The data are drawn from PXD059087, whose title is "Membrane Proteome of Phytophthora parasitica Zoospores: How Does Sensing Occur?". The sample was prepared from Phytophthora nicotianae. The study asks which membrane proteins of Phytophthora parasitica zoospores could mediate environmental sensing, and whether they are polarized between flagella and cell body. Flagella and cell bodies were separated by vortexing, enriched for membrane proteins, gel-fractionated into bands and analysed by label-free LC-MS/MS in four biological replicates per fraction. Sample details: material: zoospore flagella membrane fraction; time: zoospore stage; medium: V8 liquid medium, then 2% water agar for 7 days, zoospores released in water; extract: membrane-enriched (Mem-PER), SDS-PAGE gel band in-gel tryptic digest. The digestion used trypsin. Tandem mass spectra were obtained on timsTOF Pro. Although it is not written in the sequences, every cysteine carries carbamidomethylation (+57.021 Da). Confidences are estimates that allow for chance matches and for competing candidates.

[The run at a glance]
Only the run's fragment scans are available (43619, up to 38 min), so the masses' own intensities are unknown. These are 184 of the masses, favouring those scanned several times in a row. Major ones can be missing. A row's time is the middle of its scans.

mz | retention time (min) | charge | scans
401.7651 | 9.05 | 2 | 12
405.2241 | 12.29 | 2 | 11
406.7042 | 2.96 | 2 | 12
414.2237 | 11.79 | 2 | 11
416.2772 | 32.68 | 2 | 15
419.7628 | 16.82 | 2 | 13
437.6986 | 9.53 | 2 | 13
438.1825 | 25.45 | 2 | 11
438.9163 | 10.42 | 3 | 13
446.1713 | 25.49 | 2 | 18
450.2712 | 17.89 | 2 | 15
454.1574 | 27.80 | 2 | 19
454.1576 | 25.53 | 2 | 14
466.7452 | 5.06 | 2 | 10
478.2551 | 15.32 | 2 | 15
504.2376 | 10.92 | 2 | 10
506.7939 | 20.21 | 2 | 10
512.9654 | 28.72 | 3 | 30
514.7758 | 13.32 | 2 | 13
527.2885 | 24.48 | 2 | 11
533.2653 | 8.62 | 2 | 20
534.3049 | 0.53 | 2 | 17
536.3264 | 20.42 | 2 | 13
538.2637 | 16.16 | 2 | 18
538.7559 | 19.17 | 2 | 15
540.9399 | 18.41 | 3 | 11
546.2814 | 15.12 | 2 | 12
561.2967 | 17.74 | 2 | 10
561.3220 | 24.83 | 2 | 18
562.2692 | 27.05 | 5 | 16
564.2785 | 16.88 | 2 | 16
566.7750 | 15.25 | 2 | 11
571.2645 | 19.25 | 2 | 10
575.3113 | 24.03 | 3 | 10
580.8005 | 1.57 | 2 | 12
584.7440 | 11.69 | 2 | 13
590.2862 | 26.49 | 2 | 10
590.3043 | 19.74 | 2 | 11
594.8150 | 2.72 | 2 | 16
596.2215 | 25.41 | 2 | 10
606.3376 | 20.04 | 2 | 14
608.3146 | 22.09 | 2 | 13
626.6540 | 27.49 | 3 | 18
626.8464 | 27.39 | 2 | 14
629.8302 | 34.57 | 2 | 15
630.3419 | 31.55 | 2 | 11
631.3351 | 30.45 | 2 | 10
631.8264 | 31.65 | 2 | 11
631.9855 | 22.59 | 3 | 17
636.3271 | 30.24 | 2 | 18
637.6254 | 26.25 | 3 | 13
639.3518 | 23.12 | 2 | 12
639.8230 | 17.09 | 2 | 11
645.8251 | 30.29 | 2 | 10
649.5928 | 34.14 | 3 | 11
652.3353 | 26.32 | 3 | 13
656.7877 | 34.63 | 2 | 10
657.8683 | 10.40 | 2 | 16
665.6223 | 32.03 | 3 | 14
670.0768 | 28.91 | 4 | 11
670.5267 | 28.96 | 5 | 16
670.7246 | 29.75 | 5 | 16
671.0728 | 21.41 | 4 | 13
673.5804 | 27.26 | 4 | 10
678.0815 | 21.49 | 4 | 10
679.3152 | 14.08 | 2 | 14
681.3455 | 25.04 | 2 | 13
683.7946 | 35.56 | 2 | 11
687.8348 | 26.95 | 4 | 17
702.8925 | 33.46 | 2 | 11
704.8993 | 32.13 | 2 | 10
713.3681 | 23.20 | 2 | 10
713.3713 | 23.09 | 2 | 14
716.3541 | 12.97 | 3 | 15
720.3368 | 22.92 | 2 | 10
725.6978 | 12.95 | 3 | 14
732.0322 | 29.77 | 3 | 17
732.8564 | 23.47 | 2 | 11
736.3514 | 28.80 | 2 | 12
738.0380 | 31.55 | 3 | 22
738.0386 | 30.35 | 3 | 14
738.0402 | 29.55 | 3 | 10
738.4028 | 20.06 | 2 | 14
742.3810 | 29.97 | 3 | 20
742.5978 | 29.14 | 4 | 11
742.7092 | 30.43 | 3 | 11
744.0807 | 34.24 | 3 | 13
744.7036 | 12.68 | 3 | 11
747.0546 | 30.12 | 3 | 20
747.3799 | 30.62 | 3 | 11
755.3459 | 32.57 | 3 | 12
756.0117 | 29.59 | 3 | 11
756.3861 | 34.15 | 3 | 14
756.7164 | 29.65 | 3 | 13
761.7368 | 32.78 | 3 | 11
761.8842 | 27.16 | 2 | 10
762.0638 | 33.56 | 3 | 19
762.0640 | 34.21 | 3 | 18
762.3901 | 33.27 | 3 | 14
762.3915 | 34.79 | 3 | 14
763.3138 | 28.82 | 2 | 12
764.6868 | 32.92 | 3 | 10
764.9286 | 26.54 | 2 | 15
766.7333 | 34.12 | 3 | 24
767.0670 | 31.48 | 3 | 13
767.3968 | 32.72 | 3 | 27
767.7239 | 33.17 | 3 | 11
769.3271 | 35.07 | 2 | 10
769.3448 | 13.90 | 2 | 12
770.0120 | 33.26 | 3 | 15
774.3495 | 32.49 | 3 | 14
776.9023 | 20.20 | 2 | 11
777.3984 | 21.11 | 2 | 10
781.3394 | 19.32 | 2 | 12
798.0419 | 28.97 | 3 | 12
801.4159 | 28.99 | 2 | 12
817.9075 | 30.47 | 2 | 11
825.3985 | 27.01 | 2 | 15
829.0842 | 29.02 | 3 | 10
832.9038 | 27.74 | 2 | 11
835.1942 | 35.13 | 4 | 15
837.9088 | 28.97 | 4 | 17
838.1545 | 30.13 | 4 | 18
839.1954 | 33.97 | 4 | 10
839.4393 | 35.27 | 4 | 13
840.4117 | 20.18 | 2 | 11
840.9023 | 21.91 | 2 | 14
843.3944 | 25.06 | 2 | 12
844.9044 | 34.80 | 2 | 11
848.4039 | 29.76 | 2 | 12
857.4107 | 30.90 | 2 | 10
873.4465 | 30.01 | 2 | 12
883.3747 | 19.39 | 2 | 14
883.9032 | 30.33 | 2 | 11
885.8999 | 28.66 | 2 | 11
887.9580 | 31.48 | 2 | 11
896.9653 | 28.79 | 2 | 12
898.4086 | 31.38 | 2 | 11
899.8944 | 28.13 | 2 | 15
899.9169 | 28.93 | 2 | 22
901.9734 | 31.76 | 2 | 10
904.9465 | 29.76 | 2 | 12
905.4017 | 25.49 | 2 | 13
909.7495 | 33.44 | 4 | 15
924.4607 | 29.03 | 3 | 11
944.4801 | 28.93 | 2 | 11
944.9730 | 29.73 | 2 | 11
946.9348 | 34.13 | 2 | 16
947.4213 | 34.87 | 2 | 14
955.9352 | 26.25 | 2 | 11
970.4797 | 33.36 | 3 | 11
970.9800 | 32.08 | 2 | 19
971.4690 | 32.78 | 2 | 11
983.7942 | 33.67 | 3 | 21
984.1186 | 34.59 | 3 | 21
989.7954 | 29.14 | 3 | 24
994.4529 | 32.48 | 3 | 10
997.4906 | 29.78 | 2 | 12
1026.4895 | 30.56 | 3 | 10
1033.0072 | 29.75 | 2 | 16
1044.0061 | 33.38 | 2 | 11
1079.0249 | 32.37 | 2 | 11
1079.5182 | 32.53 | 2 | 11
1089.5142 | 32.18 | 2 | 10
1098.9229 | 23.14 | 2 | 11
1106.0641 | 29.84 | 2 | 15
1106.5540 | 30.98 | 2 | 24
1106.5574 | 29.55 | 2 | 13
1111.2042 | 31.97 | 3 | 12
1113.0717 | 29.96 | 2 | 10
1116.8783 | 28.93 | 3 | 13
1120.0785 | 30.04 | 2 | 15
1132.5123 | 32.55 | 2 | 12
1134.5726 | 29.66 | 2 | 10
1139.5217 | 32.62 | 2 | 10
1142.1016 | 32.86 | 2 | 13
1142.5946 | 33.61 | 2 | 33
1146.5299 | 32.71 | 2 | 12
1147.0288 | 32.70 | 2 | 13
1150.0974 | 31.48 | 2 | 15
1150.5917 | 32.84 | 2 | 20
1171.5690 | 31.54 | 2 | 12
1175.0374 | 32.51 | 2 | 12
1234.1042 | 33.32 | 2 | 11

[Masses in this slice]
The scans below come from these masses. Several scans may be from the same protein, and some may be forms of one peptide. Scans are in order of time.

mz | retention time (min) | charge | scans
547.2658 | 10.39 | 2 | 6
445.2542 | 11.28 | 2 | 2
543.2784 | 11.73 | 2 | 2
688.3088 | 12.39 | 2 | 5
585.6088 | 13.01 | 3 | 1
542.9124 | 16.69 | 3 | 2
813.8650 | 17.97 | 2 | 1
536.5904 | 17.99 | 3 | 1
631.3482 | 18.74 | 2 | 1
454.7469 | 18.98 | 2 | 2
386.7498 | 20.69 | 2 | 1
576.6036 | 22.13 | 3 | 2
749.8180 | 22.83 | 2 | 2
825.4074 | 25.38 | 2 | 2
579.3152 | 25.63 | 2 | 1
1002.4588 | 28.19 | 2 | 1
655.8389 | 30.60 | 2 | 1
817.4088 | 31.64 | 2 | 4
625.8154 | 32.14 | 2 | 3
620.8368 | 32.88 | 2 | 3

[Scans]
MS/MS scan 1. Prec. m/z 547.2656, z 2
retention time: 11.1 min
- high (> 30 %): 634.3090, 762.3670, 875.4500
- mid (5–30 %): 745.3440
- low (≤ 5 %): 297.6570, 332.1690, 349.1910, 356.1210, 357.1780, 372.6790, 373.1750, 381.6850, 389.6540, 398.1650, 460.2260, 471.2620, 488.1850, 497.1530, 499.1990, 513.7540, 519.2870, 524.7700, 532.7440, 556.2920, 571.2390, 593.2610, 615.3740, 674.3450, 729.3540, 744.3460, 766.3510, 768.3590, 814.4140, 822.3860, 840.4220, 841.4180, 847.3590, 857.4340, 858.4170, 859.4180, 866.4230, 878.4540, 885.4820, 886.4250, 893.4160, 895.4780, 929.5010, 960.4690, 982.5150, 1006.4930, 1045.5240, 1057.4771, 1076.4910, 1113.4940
What each peak is:
519.2870: y5+
634.3090: y6+
762.3670: y7+
381.6850: y7++
875.4500: y8+
1006.4930: y9+
332.1690: b3+
460.2260: b4+
745.3440: y7-NH3+
372.6790: y7-H2O++
373.1750: y7-NH3++
857.4340: y8-H2O+
858.4170: y8-NH3+
357.1780: int(LQD)
Peptide candidates:
* SMLQDEAATK (99%)
From: Interferon-induced guanylate-binding protein 1 (AM587_10006263, A0A0W8D1T1)

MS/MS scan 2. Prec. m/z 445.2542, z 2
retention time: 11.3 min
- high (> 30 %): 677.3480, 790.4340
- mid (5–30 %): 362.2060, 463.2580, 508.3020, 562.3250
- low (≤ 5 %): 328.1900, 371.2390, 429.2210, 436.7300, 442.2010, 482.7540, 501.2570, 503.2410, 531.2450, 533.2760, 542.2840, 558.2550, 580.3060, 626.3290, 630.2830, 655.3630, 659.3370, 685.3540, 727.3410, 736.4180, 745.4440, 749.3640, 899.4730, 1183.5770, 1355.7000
What each peak is:
362.2060: y4+
463.2580: y5+
562.3250: y6+
677.3480: y7+
790.4340: y8+
328.1900: b3+
659.3370: y7-H2O+
Peptide candidates:
* VLDVTSGAK (99%)
From: Steroid-binding protein 3 (AM587_10015365, A0A0W8CA43)

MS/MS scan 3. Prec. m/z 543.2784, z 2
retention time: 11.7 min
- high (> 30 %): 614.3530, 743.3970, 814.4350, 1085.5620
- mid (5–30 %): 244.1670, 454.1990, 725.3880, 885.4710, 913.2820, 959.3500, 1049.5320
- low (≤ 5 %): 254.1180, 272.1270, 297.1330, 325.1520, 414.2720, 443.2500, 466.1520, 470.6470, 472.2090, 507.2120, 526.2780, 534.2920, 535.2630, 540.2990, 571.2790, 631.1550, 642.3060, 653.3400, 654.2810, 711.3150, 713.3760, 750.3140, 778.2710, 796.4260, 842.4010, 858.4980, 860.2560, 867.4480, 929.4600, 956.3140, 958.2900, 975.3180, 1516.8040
What each peak is:
244.1670: y2+
414.2720: y4+
614.3530: y6+
743.3970: y7+
814.4350: y8+
885.4710: y9+
272.1270: b3+
472.2090: b5+
842.4010: b9+
725.3880: y7-H2O+
796.4260: y8-H2O+
254.1180: b3-H2O+
325.1520: b4-H2O+
454.1990: b5-H2O+
654.2810: b7-H2O+
Peptide candidates:
* EAAAEAEGLPK (99%)
From: Steroid-binding protein 3 (AM587_10015365, A0A0W8CA43)

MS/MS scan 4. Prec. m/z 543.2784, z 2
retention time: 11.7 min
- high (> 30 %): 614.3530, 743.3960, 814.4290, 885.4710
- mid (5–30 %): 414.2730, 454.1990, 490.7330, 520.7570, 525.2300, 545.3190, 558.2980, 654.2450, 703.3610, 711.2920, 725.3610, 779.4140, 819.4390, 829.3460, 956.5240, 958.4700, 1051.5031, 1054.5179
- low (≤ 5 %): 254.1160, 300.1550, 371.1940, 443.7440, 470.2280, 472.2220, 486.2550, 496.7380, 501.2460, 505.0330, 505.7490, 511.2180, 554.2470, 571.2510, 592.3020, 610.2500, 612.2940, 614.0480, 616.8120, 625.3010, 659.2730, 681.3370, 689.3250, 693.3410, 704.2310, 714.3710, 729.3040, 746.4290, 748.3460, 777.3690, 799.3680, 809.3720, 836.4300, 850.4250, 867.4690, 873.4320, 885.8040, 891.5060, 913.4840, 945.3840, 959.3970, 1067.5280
The same precursor as scan 3 and at about the same time. Shared peaks include scan 3's y4+, y6+, y7+, y8+ and y9+.
What each peak is:
414.2730: y4+
614.3530: y6+
743.3960: y7+
814.4290: y8+
885.4710: y9+
729.3040: b8+
254.1160: b3-H2O+
454.1990: b5-H2O+
525.2300: b6-H2O+
711.2920: b8-H2O+
300.1550: int(EGL)
371.1940: int(AEGL)
Peptide candidates:
* EAAAEAEGLPK (99%)
From: Steroid-binding protein 3 (AM587_10015365, A0A0W8CA43)

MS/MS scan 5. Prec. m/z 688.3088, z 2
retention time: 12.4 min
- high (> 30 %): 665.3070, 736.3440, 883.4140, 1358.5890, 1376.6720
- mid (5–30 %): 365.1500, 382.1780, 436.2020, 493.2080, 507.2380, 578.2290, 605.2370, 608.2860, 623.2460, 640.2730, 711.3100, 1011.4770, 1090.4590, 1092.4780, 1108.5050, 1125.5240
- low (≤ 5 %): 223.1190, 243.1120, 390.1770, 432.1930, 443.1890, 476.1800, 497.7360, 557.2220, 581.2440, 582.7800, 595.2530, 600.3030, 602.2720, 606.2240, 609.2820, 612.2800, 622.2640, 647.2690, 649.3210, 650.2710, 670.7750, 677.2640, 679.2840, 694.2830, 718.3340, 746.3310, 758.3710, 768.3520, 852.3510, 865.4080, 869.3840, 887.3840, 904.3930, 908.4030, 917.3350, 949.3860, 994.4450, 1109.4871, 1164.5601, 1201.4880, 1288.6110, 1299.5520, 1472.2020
What each peak is:
436.2020: y3+
507.2380: y4+
608.2860: y5+
665.3070: y6+
736.3440: y7+
883.4140: y8+
1011.4770: y9+
1125.5240: y10+
365.1500: b3+
493.2080: b4+
640.2730: b5+
711.3100: b6+
869.3840: b8+
1201.4880: b11+
718.3340: y7-H2O+
865.4080: y8-H2O+
994.4450: y9-NH3+
1108.5050: y10-NH3+
476.1800: b4-NH3+
622.2640: b5-H2O+
623.2460: b5-NH3+
694.2830: b6-NH3+
852.3510: b8-NH3+
612.2800: a5+
243.1120: int(NQ)
390.1770: int(NQF)
Peptide candidates:
* SYNQFAGTACTR (99%)
From: Steroid-binding protein 3 (AM587_10015365, A0A0W8CA43)

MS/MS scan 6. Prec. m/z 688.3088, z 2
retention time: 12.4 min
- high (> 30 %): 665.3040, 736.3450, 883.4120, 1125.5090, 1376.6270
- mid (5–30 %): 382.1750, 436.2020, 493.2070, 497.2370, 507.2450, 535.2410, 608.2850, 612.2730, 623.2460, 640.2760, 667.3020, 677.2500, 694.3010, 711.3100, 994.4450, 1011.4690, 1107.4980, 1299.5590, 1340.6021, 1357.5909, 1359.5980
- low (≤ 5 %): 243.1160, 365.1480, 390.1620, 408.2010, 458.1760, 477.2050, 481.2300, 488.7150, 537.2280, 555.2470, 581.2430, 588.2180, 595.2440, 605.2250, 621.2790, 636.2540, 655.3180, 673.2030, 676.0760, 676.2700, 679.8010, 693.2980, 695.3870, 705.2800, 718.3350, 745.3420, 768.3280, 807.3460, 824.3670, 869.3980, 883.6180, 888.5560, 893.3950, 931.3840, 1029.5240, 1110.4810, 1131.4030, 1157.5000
The same precursor as scan 5 and at about the same time. The peaks in common include that scan's b6+, y3+, y5+, y6+, y7+, y8+, y9+ and y10+.
What each peak is:
436.2020: y3+
608.2850: y5+
665.3040: y6+
736.3450: y7+
883.4120: y8+
1011.4690: y9+
1125.5090: y10+
365.1480: b3+
493.2070: b4+
640.2760: b5+
711.3100: b6+
768.3280: b7+
718.3350: y7-H2O+
994.4450: y9-NH3+
497.2370: y9-H2O++
1107.4980: y10-H2O+
623.2460: b5-NH3+
693.2980: b6-H2O+
679.8010: prec-NH3++
Peptide candidates:
* SYNQFAGTACTR (99%)
From: Steroid-binding protein 3 (AM587_10015365, A0A0W8CA43)

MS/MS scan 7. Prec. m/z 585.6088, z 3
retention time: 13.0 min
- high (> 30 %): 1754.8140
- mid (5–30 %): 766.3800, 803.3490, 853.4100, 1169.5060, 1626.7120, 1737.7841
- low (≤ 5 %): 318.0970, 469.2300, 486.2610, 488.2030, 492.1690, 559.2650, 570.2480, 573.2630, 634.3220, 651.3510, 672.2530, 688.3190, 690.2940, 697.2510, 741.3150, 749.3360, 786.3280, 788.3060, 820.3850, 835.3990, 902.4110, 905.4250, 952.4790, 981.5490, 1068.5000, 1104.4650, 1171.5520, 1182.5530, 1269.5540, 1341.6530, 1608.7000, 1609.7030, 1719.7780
What each peak is:
651.3510: y5+
766.3800: y6+
853.4100: y7+
952.4790: y8+
1182.5530: y10+
1269.5540: y11+
749.3360: y13++
1626.7120: y14+
486.2610: b4+
688.3190: b6+
803.3490: b7+
902.4110: b8+
1104.4650: b10+
1608.7000: b14+
634.3220: y5-NH3+
835.3990: y7-H2O+
1609.7030: y14-NH3+
469.2300: b4-NH3+
786.3280: b7-NH3+
1754.8140: prec+
318.0970: int(SDD)
Peptide candidates:
* KEDISDDVSDFNDKK (99%)
From: Steroid-binding protein 3 (AM587_10015365, A0A0W8CA43)

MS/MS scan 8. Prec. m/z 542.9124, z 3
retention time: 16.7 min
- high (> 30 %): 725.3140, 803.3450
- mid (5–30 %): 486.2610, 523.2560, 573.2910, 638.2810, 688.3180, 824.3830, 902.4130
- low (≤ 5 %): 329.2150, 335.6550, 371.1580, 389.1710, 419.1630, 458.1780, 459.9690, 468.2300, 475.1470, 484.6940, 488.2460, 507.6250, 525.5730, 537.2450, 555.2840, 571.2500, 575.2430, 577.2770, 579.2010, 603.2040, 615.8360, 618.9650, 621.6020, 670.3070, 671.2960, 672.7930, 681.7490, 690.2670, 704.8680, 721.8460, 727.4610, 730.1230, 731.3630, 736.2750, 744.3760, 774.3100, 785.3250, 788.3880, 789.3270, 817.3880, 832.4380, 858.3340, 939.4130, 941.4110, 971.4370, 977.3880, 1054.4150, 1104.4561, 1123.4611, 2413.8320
Against scan 7, the neutral mass is about 128.09 Da lighter. The peaks in common include scan 7's b4+, b6+, b7+ and b8+. Shifted by that mass: scan 7's y5+ to 523.2560 (y4+ here), y6+ to 638.2810 (y5+ here), y7+ to 725.3140 (y6+ here), y8+ to 824.3830 (y7+ here).
What each peak is:
523.2560: y4+
638.2810: y5+
725.3140: y6+
824.3830: y7+
939.4130: y8+
486.2610: b4+
573.2910: b5+
688.3180: b6+
803.3450: b7+
902.4130: b8+
1123.4611: y10-H2O+
555.2840: b5-H2O+
670.3070: b6-H2O+
671.2960: b6-NH3+
335.6550: b6-H2O++
971.4370: b9-H2O+
Peptide candidates:
* KEDISDDVSDFNDK (99%)
From: Steroid-binding protein 3 (AM587_10015365, A0A0W8CA43)

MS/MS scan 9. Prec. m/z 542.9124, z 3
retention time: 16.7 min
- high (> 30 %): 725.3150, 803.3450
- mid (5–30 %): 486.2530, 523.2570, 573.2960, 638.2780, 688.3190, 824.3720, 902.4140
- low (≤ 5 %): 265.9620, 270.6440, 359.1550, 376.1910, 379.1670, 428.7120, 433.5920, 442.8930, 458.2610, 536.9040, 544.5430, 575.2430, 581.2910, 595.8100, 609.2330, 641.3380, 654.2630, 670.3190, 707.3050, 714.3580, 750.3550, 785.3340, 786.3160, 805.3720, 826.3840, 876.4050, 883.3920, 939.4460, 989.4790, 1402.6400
Same precursor as scan 8 and at about the same time. Recurring here: that scan's b5+, b6+, b7+, b8+, y4+, y5+, y6+ and y7+.
What each peak is:
523.2570: y4+
638.2780: y5+
725.3150: y6+
824.3720: y7+
486.2530: b4+
573.2960: b5+
688.3190: b6+
803.3450: b7+
902.4140: b8+
359.1550: y3-NH3+
707.3050: y6-H2O+
785.3340: b7-H2O+
786.3160: b7-NH3+
458.2610: a4+
536.9040: prec-H2O+++
Peptide candidates:
* KEDISDDVSDFNDK (99%)
From: Steroid-binding protein 3 (AM587_10015365, A0A0W8CA43)

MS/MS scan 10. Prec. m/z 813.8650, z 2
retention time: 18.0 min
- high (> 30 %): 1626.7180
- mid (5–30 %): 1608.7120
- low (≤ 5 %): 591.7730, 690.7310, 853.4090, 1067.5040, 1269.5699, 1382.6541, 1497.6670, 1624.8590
What each peak is:
853.4090: y7+
1067.5040: y9+
591.7730: y10++
1269.5699: y11+
1382.6541: y12+
1497.6670: y13+
1626.7180: prec+
Peptide candidates:
* EDISDDVSDFNDKK (90%)
From: Steroid-binding protein 3 (AM587_10015365, A0A0W8CA43)

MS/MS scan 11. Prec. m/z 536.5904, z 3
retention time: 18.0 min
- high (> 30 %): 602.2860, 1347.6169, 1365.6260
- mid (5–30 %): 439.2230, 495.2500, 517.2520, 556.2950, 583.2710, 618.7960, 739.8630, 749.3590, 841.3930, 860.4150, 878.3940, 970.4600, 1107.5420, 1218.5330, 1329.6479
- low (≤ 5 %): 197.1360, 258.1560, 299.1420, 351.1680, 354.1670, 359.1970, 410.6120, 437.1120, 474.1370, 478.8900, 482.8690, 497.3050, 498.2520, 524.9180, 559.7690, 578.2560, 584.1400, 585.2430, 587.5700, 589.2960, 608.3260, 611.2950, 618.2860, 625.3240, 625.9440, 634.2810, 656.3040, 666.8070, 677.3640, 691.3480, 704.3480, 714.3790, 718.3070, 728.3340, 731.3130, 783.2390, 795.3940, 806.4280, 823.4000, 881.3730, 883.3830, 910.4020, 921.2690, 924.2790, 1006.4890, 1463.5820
What each peak is:
439.2230: y3+
602.2860: y4+
749.3590: y5+
878.3940: y6+
1107.5420: y8+
618.7960: y9++
1365.6260: y10+
739.8630: y11++
1006.4890: b8+
666.8070: b10++
731.3130: b11++
1347.6169: y10-H2O+
354.1670: b3-H2O+
841.3930: b7-H2O+
359.1970: int(ETK)
Peptide candidates:
* ELEETKEFYYEK (99%)
From: Steroid-binding protein 3 (AM587_10015365, A0A0W8CA43)

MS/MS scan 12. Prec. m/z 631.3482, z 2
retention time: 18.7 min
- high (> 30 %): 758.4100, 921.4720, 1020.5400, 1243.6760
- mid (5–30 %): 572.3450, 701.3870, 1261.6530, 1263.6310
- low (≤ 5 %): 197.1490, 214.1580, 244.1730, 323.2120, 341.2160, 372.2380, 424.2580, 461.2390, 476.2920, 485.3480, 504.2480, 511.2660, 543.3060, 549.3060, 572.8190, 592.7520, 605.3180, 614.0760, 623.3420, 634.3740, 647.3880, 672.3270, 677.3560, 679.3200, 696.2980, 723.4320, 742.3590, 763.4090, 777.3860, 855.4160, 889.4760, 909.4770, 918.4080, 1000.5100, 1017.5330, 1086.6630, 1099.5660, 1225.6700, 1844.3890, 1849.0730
What each peak is:
572.3450: y5+
701.3870: y6+
758.4100: y7+
921.4720: y8+
461.2390: y8++
1020.5400: y9+
341.2160: b3+
777.3860: b7+
323.2120: b3-H2O+
1000.5100: b9-H2O+
214.1580: a2+
Peptide candidates:
* QIVYGESLQPK (99%)
From: Interferon-induced guanylate-binding protein 1 (AM587_10006263, A0A0W8D1T1)

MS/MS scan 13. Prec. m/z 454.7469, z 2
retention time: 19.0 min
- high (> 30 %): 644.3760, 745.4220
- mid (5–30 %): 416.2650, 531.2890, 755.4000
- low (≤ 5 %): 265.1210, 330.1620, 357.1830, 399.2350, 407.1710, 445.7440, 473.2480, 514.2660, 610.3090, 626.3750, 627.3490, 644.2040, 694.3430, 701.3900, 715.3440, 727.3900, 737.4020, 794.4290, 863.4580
What each peak is:
416.2650: y3+
531.2890: y4+
644.3760: y5+
745.4220: y6+
265.1210: b2+
399.2350: y3-NH3+
514.2660: y4-NH3+
626.3750: y5-H2O+
627.3490: y5-NH3+
445.7440: prec-H2O++
Peptide candidates:
* YTLDQLR (80%)
* YTLDQIR (20%)
These differ only by I and L, which have the same mass.
From: Steroid-binding protein 3 (AM587_10015365, A0A0W8CA43)

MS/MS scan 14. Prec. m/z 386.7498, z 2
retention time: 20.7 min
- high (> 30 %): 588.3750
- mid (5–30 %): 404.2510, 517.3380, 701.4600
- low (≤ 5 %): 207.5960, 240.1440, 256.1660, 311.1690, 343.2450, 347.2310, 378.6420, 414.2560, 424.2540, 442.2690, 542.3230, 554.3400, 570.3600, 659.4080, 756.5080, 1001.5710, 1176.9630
What each peak is:
347.2310: y3+
404.2510: y4+
517.3380: y5+
588.3750: y6+
701.4600: y7+
256.1660: b3+
570.3600: y6-H2O+
Peptide candidates:
* ALALGSLK (98%)
From: Steroid-binding protein 3 (AM587_10015365, A0A0W8CA43)

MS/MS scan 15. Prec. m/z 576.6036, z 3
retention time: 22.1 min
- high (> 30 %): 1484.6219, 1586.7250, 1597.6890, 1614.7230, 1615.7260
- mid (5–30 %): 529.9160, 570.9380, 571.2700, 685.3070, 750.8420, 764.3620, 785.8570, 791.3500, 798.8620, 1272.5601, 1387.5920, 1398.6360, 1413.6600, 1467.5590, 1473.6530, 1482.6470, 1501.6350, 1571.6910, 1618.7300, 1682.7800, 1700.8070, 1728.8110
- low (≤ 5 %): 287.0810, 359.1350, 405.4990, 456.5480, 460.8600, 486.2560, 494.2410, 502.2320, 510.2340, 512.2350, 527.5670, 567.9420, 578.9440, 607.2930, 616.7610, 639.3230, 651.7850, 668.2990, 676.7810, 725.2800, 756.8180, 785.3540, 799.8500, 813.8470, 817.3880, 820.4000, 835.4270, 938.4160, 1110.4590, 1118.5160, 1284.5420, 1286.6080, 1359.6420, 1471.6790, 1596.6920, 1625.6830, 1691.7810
What each peak is: no ion series assigned
Peptide candidates: no confident match

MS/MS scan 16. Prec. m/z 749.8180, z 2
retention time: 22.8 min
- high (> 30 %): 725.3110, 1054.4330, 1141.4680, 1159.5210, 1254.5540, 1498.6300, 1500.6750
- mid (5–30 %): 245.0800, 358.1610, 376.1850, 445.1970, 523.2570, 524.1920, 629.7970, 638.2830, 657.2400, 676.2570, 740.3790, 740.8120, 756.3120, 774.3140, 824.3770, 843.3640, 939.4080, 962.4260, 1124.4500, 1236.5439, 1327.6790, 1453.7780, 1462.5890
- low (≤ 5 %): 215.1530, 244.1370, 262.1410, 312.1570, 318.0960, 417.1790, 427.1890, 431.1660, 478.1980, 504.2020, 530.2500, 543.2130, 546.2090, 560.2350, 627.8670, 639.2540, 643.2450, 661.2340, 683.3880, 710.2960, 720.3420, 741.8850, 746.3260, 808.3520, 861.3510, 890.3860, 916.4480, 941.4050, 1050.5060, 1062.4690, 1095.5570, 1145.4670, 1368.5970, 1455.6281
Compared with scan 8, this peptide measures about 128.09 Da lighter. Recurring here: that scan's y4+, y5+, y6+, y7+ and y8+. Moved by the same mass: that scan's b4+ to 358.1610 (b3+ here), b5+ to 445.1970 (b4+ here), b8+ to 774.3140 (b7+ here).
What each peak is:
262.1410: y2+
376.1850: y3+
523.2570: y4+
638.2830: y5+
725.3110: y6+
824.3770: y7+
939.4080: y8+
1054.4330: y9+
1141.4680: y10+
1254.5540: y11+
245.0800: b2+
358.1610: b3+
445.1970: b4+
774.3140: b7+
861.3510: b8+
1124.4500: y10-NH3+
1236.5439: y11-H2O+
427.1890: b4-H2O+
657.2400: b6-H2O+
756.3120: b7-H2O+
746.3260: a7+
740.8120: prec-H2O++
1498.6300: prec+
318.0960: int(SDD)
Peptide candidates:
* EDISDDVSDFNDK (99%)
From: Steroid-binding protein 3 (AM587_10015365, A0A0W8CA43)

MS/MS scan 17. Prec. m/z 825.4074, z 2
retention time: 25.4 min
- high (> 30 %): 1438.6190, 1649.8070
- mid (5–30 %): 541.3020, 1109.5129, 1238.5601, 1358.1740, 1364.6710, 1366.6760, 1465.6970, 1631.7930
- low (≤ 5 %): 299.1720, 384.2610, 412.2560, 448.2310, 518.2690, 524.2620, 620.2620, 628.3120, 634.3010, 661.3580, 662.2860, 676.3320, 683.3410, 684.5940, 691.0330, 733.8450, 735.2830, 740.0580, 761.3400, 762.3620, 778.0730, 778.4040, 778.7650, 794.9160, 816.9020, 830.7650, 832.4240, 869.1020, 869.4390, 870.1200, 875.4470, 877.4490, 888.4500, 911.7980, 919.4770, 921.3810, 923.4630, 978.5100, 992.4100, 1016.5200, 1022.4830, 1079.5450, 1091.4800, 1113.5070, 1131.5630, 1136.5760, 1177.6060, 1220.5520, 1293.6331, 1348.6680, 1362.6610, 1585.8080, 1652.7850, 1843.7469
Against scan 1, the neutral mass is about 556.28 Da heavier. Recurring here: scan 1's y6+, y7+ and y8+. Moved by the same mass: that scan's b3+ to 888.4500 (b8+ here), b4+ to 1016.5200 (b9+ here).
What each peak is:
634.3010: y6+
762.3620: y7+
875.4470: y8+
1022.4830: y9+
1109.5129: y10+
1238.5601: y11+
676.3320: y12++
1465.6970: y13+
299.1720: b3+
412.2560: b4+
541.3020: b5+
888.4500: b8+
1016.5200: b9+
1220.5520: y11-H2O+
384.2610: a4+
816.9020: prec-NH3++
1649.8070: prec+
Peptide candidates:
* IANLESM(+15.99)LQDEAATK (99%)
From: Interferon-induced guanylate-binding protein 1 (AM587_10006263, A0A0W8D1T1)

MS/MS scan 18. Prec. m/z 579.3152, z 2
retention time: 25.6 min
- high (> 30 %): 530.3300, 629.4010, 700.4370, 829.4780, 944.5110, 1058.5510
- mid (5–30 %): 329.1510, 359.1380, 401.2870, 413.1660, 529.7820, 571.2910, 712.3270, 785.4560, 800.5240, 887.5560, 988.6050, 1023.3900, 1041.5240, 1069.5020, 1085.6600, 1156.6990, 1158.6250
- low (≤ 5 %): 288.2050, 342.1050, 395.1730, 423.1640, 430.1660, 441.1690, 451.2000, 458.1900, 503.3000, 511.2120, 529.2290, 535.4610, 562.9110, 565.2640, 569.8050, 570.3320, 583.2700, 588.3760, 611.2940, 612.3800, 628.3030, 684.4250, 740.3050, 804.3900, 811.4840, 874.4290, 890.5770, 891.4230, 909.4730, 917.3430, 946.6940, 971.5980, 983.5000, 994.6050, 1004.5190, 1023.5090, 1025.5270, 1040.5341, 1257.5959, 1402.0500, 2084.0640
What each peak is:
288.2050: y2+
401.2870: y3+
530.3300: y4+
629.4010: y5+
700.4370: y6+
829.4780: y7+
944.5110: y8+
1058.5510: y9+
529.7820: y9++
329.1510: b3+
458.1900: b4+
529.2290: b5+
628.3030: b6+
983.5000: b9+
612.3800: y5-NH3+
1040.5341: y9-H2O+
1041.5240: y9-NH3+
441.1690: b4-NH3+
511.2120: b5-H2O+
740.3050: b7-NH3+
Peptide candidates:
* VNDEAVELLR (99%)
From: Interferon-induced guanylate-binding protein 1 (AM587_10006263, A0A0W8D1T1)

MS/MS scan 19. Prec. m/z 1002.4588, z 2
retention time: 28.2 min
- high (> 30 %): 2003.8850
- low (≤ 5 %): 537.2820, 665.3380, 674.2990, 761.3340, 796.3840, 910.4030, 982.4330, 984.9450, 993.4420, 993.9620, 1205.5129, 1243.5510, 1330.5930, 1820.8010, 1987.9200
What each peak is:
537.2820: y4+
665.3380: y5+
796.3840: y6+
982.4330: y8+
1243.5510: y11+
1330.5930: y12+
674.2990: b7+
761.3340: b8+
993.4420: prec-H2O++
2003.8850: prec+
Peptide candidates:
* LASASDESGGFADMQQFSR (90%)
From: Interferon-induced guanylate-binding protein 1 (AM587_10006263, A0A0W8D1T1)

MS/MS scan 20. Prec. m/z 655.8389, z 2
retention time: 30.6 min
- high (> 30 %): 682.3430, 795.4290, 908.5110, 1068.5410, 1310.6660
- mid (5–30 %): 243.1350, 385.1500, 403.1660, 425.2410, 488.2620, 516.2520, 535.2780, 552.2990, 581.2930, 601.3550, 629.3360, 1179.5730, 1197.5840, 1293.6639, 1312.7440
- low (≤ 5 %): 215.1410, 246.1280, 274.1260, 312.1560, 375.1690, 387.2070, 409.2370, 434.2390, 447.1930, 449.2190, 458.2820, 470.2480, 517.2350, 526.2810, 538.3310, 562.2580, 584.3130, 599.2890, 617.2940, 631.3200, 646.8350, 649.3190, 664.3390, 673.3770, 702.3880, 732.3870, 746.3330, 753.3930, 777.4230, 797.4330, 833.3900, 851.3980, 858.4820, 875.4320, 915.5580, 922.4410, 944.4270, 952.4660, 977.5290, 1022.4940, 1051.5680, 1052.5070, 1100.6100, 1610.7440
What each peak is:
581.2930: y5+
682.3430: y6+
795.4290: y7+
908.5110: y8+
1068.5410: y9+
1197.5840: y10+
599.2890: y10++
243.1350: b2+
403.1660: b3+
516.2520: b4+
629.3360: b5+
664.3390: y6-H2O+
777.4230: y7-H2O+
1179.5730: y10-H2O+
385.1500: b3-H2O+
215.1410: a2+
375.1690: a3+
646.8350: prec-H2O++
1310.6660: prec+
387.2070: int(CLL)
Peptide candidates:
* LECLLTFSEAK (99%)
From: Interferon-induced guanylate-binding protein 1 (AM587_10006263, A0A0W8D1T1)

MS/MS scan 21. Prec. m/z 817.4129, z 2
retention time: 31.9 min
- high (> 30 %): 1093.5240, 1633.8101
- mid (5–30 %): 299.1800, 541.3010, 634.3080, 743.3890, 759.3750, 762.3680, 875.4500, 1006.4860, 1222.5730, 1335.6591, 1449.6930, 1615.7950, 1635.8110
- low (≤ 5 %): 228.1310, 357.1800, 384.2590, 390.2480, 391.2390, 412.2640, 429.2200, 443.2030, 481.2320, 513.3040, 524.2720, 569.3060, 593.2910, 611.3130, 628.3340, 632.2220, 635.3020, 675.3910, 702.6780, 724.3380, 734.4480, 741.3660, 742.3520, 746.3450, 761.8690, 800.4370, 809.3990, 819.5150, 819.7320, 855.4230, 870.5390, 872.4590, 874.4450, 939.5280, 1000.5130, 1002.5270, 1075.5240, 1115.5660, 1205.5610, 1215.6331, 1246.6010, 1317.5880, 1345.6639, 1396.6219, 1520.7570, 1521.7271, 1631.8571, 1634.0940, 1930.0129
Against scan 17, the neutral mass is about 15.99 Da lighter. Recurring here: scan 17's b5+, y6+, y7+ and y8+. Moved by the same mass: scan 17's b8+ to 872.4590, b9+ to 1000.5130, y9+ to 1006.4860, y10+ to 1093.5240, y11+ to 1222.5730.
What each peak is:
634.3080: y6+
762.3680: y7+
875.4500: y8+
1006.4860: y9+
1093.5240: y10+
1222.5730: y11+
1335.6591: y12+
1449.6930: y13+
541.3010: b5+
628.3340: b6+
759.3750: b7+
872.4590: b8+
1000.5130: b9+
429.2200: y8-H2O++
1075.5240: y10-H2O+
524.2720: b5-NH3+
611.3130: b6-NH3+
741.3660: b7-H2O+
742.3520: b7-NH3+
513.3040: a5+
1633.8101: prec+
357.1800: int(NLE)
Peptide candidates:
* IANLESMLQDEAATK (99%)
From: Interferon-induced guanylate-binding protein 1 (AM587_10006263, A0A0W8D1T1)

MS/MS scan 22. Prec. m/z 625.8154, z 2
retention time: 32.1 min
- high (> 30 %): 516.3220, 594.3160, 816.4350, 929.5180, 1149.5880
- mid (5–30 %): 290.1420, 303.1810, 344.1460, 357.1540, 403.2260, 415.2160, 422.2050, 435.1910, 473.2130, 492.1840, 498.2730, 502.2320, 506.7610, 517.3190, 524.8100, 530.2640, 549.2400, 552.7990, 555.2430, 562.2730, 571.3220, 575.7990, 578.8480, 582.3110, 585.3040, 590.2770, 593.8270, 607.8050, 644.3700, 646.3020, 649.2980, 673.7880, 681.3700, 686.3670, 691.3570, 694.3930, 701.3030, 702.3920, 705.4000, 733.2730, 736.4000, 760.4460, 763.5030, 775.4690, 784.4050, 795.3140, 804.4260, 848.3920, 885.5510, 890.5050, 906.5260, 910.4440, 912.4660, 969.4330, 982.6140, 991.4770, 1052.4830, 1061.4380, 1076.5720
What each peak is:
290.1420: y2+
403.2260: y3+
516.3220: y4+
702.3920: y5+
816.4350: y6+
929.5180: y7+
1076.5720: y8+
435.1910: b4+
549.2400: b5+
848.3920: b7+
530.2640: y8-NH3++
Peptide candidates:
* SSM(+15.99)LNWLLDR (99%)
From: Interferon-induced guanylate-binding protein 1 (AM587_10006263, A0A0W8D1T1)

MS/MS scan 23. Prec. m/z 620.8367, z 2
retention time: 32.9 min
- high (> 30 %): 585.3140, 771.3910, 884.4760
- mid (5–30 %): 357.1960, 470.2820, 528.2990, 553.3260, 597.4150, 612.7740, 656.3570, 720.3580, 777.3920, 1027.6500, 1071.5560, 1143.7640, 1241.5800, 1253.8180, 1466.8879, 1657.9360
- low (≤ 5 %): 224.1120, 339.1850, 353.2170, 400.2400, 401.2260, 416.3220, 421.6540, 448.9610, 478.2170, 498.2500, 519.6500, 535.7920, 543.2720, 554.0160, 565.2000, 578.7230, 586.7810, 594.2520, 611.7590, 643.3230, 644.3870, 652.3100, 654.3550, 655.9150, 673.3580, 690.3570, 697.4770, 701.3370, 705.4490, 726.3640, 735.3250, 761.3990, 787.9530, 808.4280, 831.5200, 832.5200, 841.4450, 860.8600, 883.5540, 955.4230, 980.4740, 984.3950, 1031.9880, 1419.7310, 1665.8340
What each peak is:
400.2400: y3+
528.2990: y4+
585.3140: y5+
771.3910: y6+
884.4760: y7+
535.7920: y8++
357.1960: b3+
470.2820: b4+
656.3570: b5+
841.4450: b7+
339.1850: b3-H2O+
543.2720: int(WLWG)
Peptide candidates:
* GIWLWGQPQR (99%)
From: Interferon-induced guanylate-binding protein 1 (AM587_10006263, A0A0W8D1T1)

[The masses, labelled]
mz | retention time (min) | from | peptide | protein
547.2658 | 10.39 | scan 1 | SMLQDEAATK | Interferon-induced guanylate-binding protein 1 (A0A0W8D1T1)
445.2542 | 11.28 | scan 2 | VLDVTSGAK | Steroid-binding protein 3 (A0A0W8CA43)
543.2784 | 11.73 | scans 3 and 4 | EAAAEAEGLPK | Steroid-binding protein 3 (A0A0W8CA43)
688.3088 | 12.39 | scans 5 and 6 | SYNQFAGTACTR | Steroid-binding protein 3 (A0A0W8CA43)
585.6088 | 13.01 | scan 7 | KEDISDDVSDFNDKK | Steroid-binding protein 3 (A0A0W8CA43)
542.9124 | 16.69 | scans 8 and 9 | KEDISDDVSDFNDK | Steroid-binding protein 3 (A0A0W8CA43)
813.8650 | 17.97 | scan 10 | EDISDDVSDFNDKK | Steroid-binding protein 3 (A0A0W8CA43)
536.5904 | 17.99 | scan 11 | ELEETKEFYYEK | Steroid-binding protein 3 (A0A0W8CA43)
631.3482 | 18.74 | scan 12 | QIVYGESLQPK | Interferon-induced guanylate-binding protein 1 (A0A0W8D1T1)
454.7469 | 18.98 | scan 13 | YTLDQLR (I or L uncertain) | Steroid-binding protein 3 (A0A0W8CA43)
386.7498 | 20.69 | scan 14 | ALALGSLK | Steroid-binding protein 3 (A0A0W8CA43)
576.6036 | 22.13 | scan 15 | not assigned | -
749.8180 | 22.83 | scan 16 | EDISDDVSDFNDK | Steroid-binding protein 3 (A0A0W8CA43)
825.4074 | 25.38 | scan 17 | IANLESM(+15.99)LQDEAATK | Interferon-induced guanylate-binding protein 1 (A0A0W8D1T1)
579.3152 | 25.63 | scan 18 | VNDEAVELLR | Interferon-induced guanylate-binding protein 1 (A0A0W8D1T1)
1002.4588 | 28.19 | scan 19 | LASASDESGGFADMQQFSR | Interferon-induced guanylate-binding protein 1 (A0A0W8D1T1)
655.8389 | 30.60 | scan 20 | LECLLTFSEAK | Interferon-induced guanylate-binding protein 1 (A0A0W8D1T1)
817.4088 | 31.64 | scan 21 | IANLESMLQDEAATK | Interferon-induced guanylate-binding protein 1 (A0A0W8D1T1)
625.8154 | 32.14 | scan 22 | SSM(+15.99)LNWLLDR | Interferon-induced guanylate-binding protein 1 (A0A0W8D1T1)
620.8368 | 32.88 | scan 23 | GIWLWGQPQR | Interferon-induced guanylate-binding protein 1 (A0A0W8D1T1)

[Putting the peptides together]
- Scans 1, 12, 17, 18, 19, 20, 21, 22 and 23: 8 peptides of Interferon-induced guanylate-binding protein 1 (AM587_10006263, A0A0W8D1T1). These scans cover residues 23-32, 52-61, 77-86, 273-283, 423-441, 460-470 and 546-560 of its 630 residues.
- Scans 2, 3, 4, 5, 6, 7, 8, 9, 10, 11, 13, 14 and 16: 10 peptides of Steroid-binding protein 3 (AM587_10015365, A0A0W8CA43). These scans cover residues 53-70, 89-97, 104-138 and 141-152 of its 164 residues.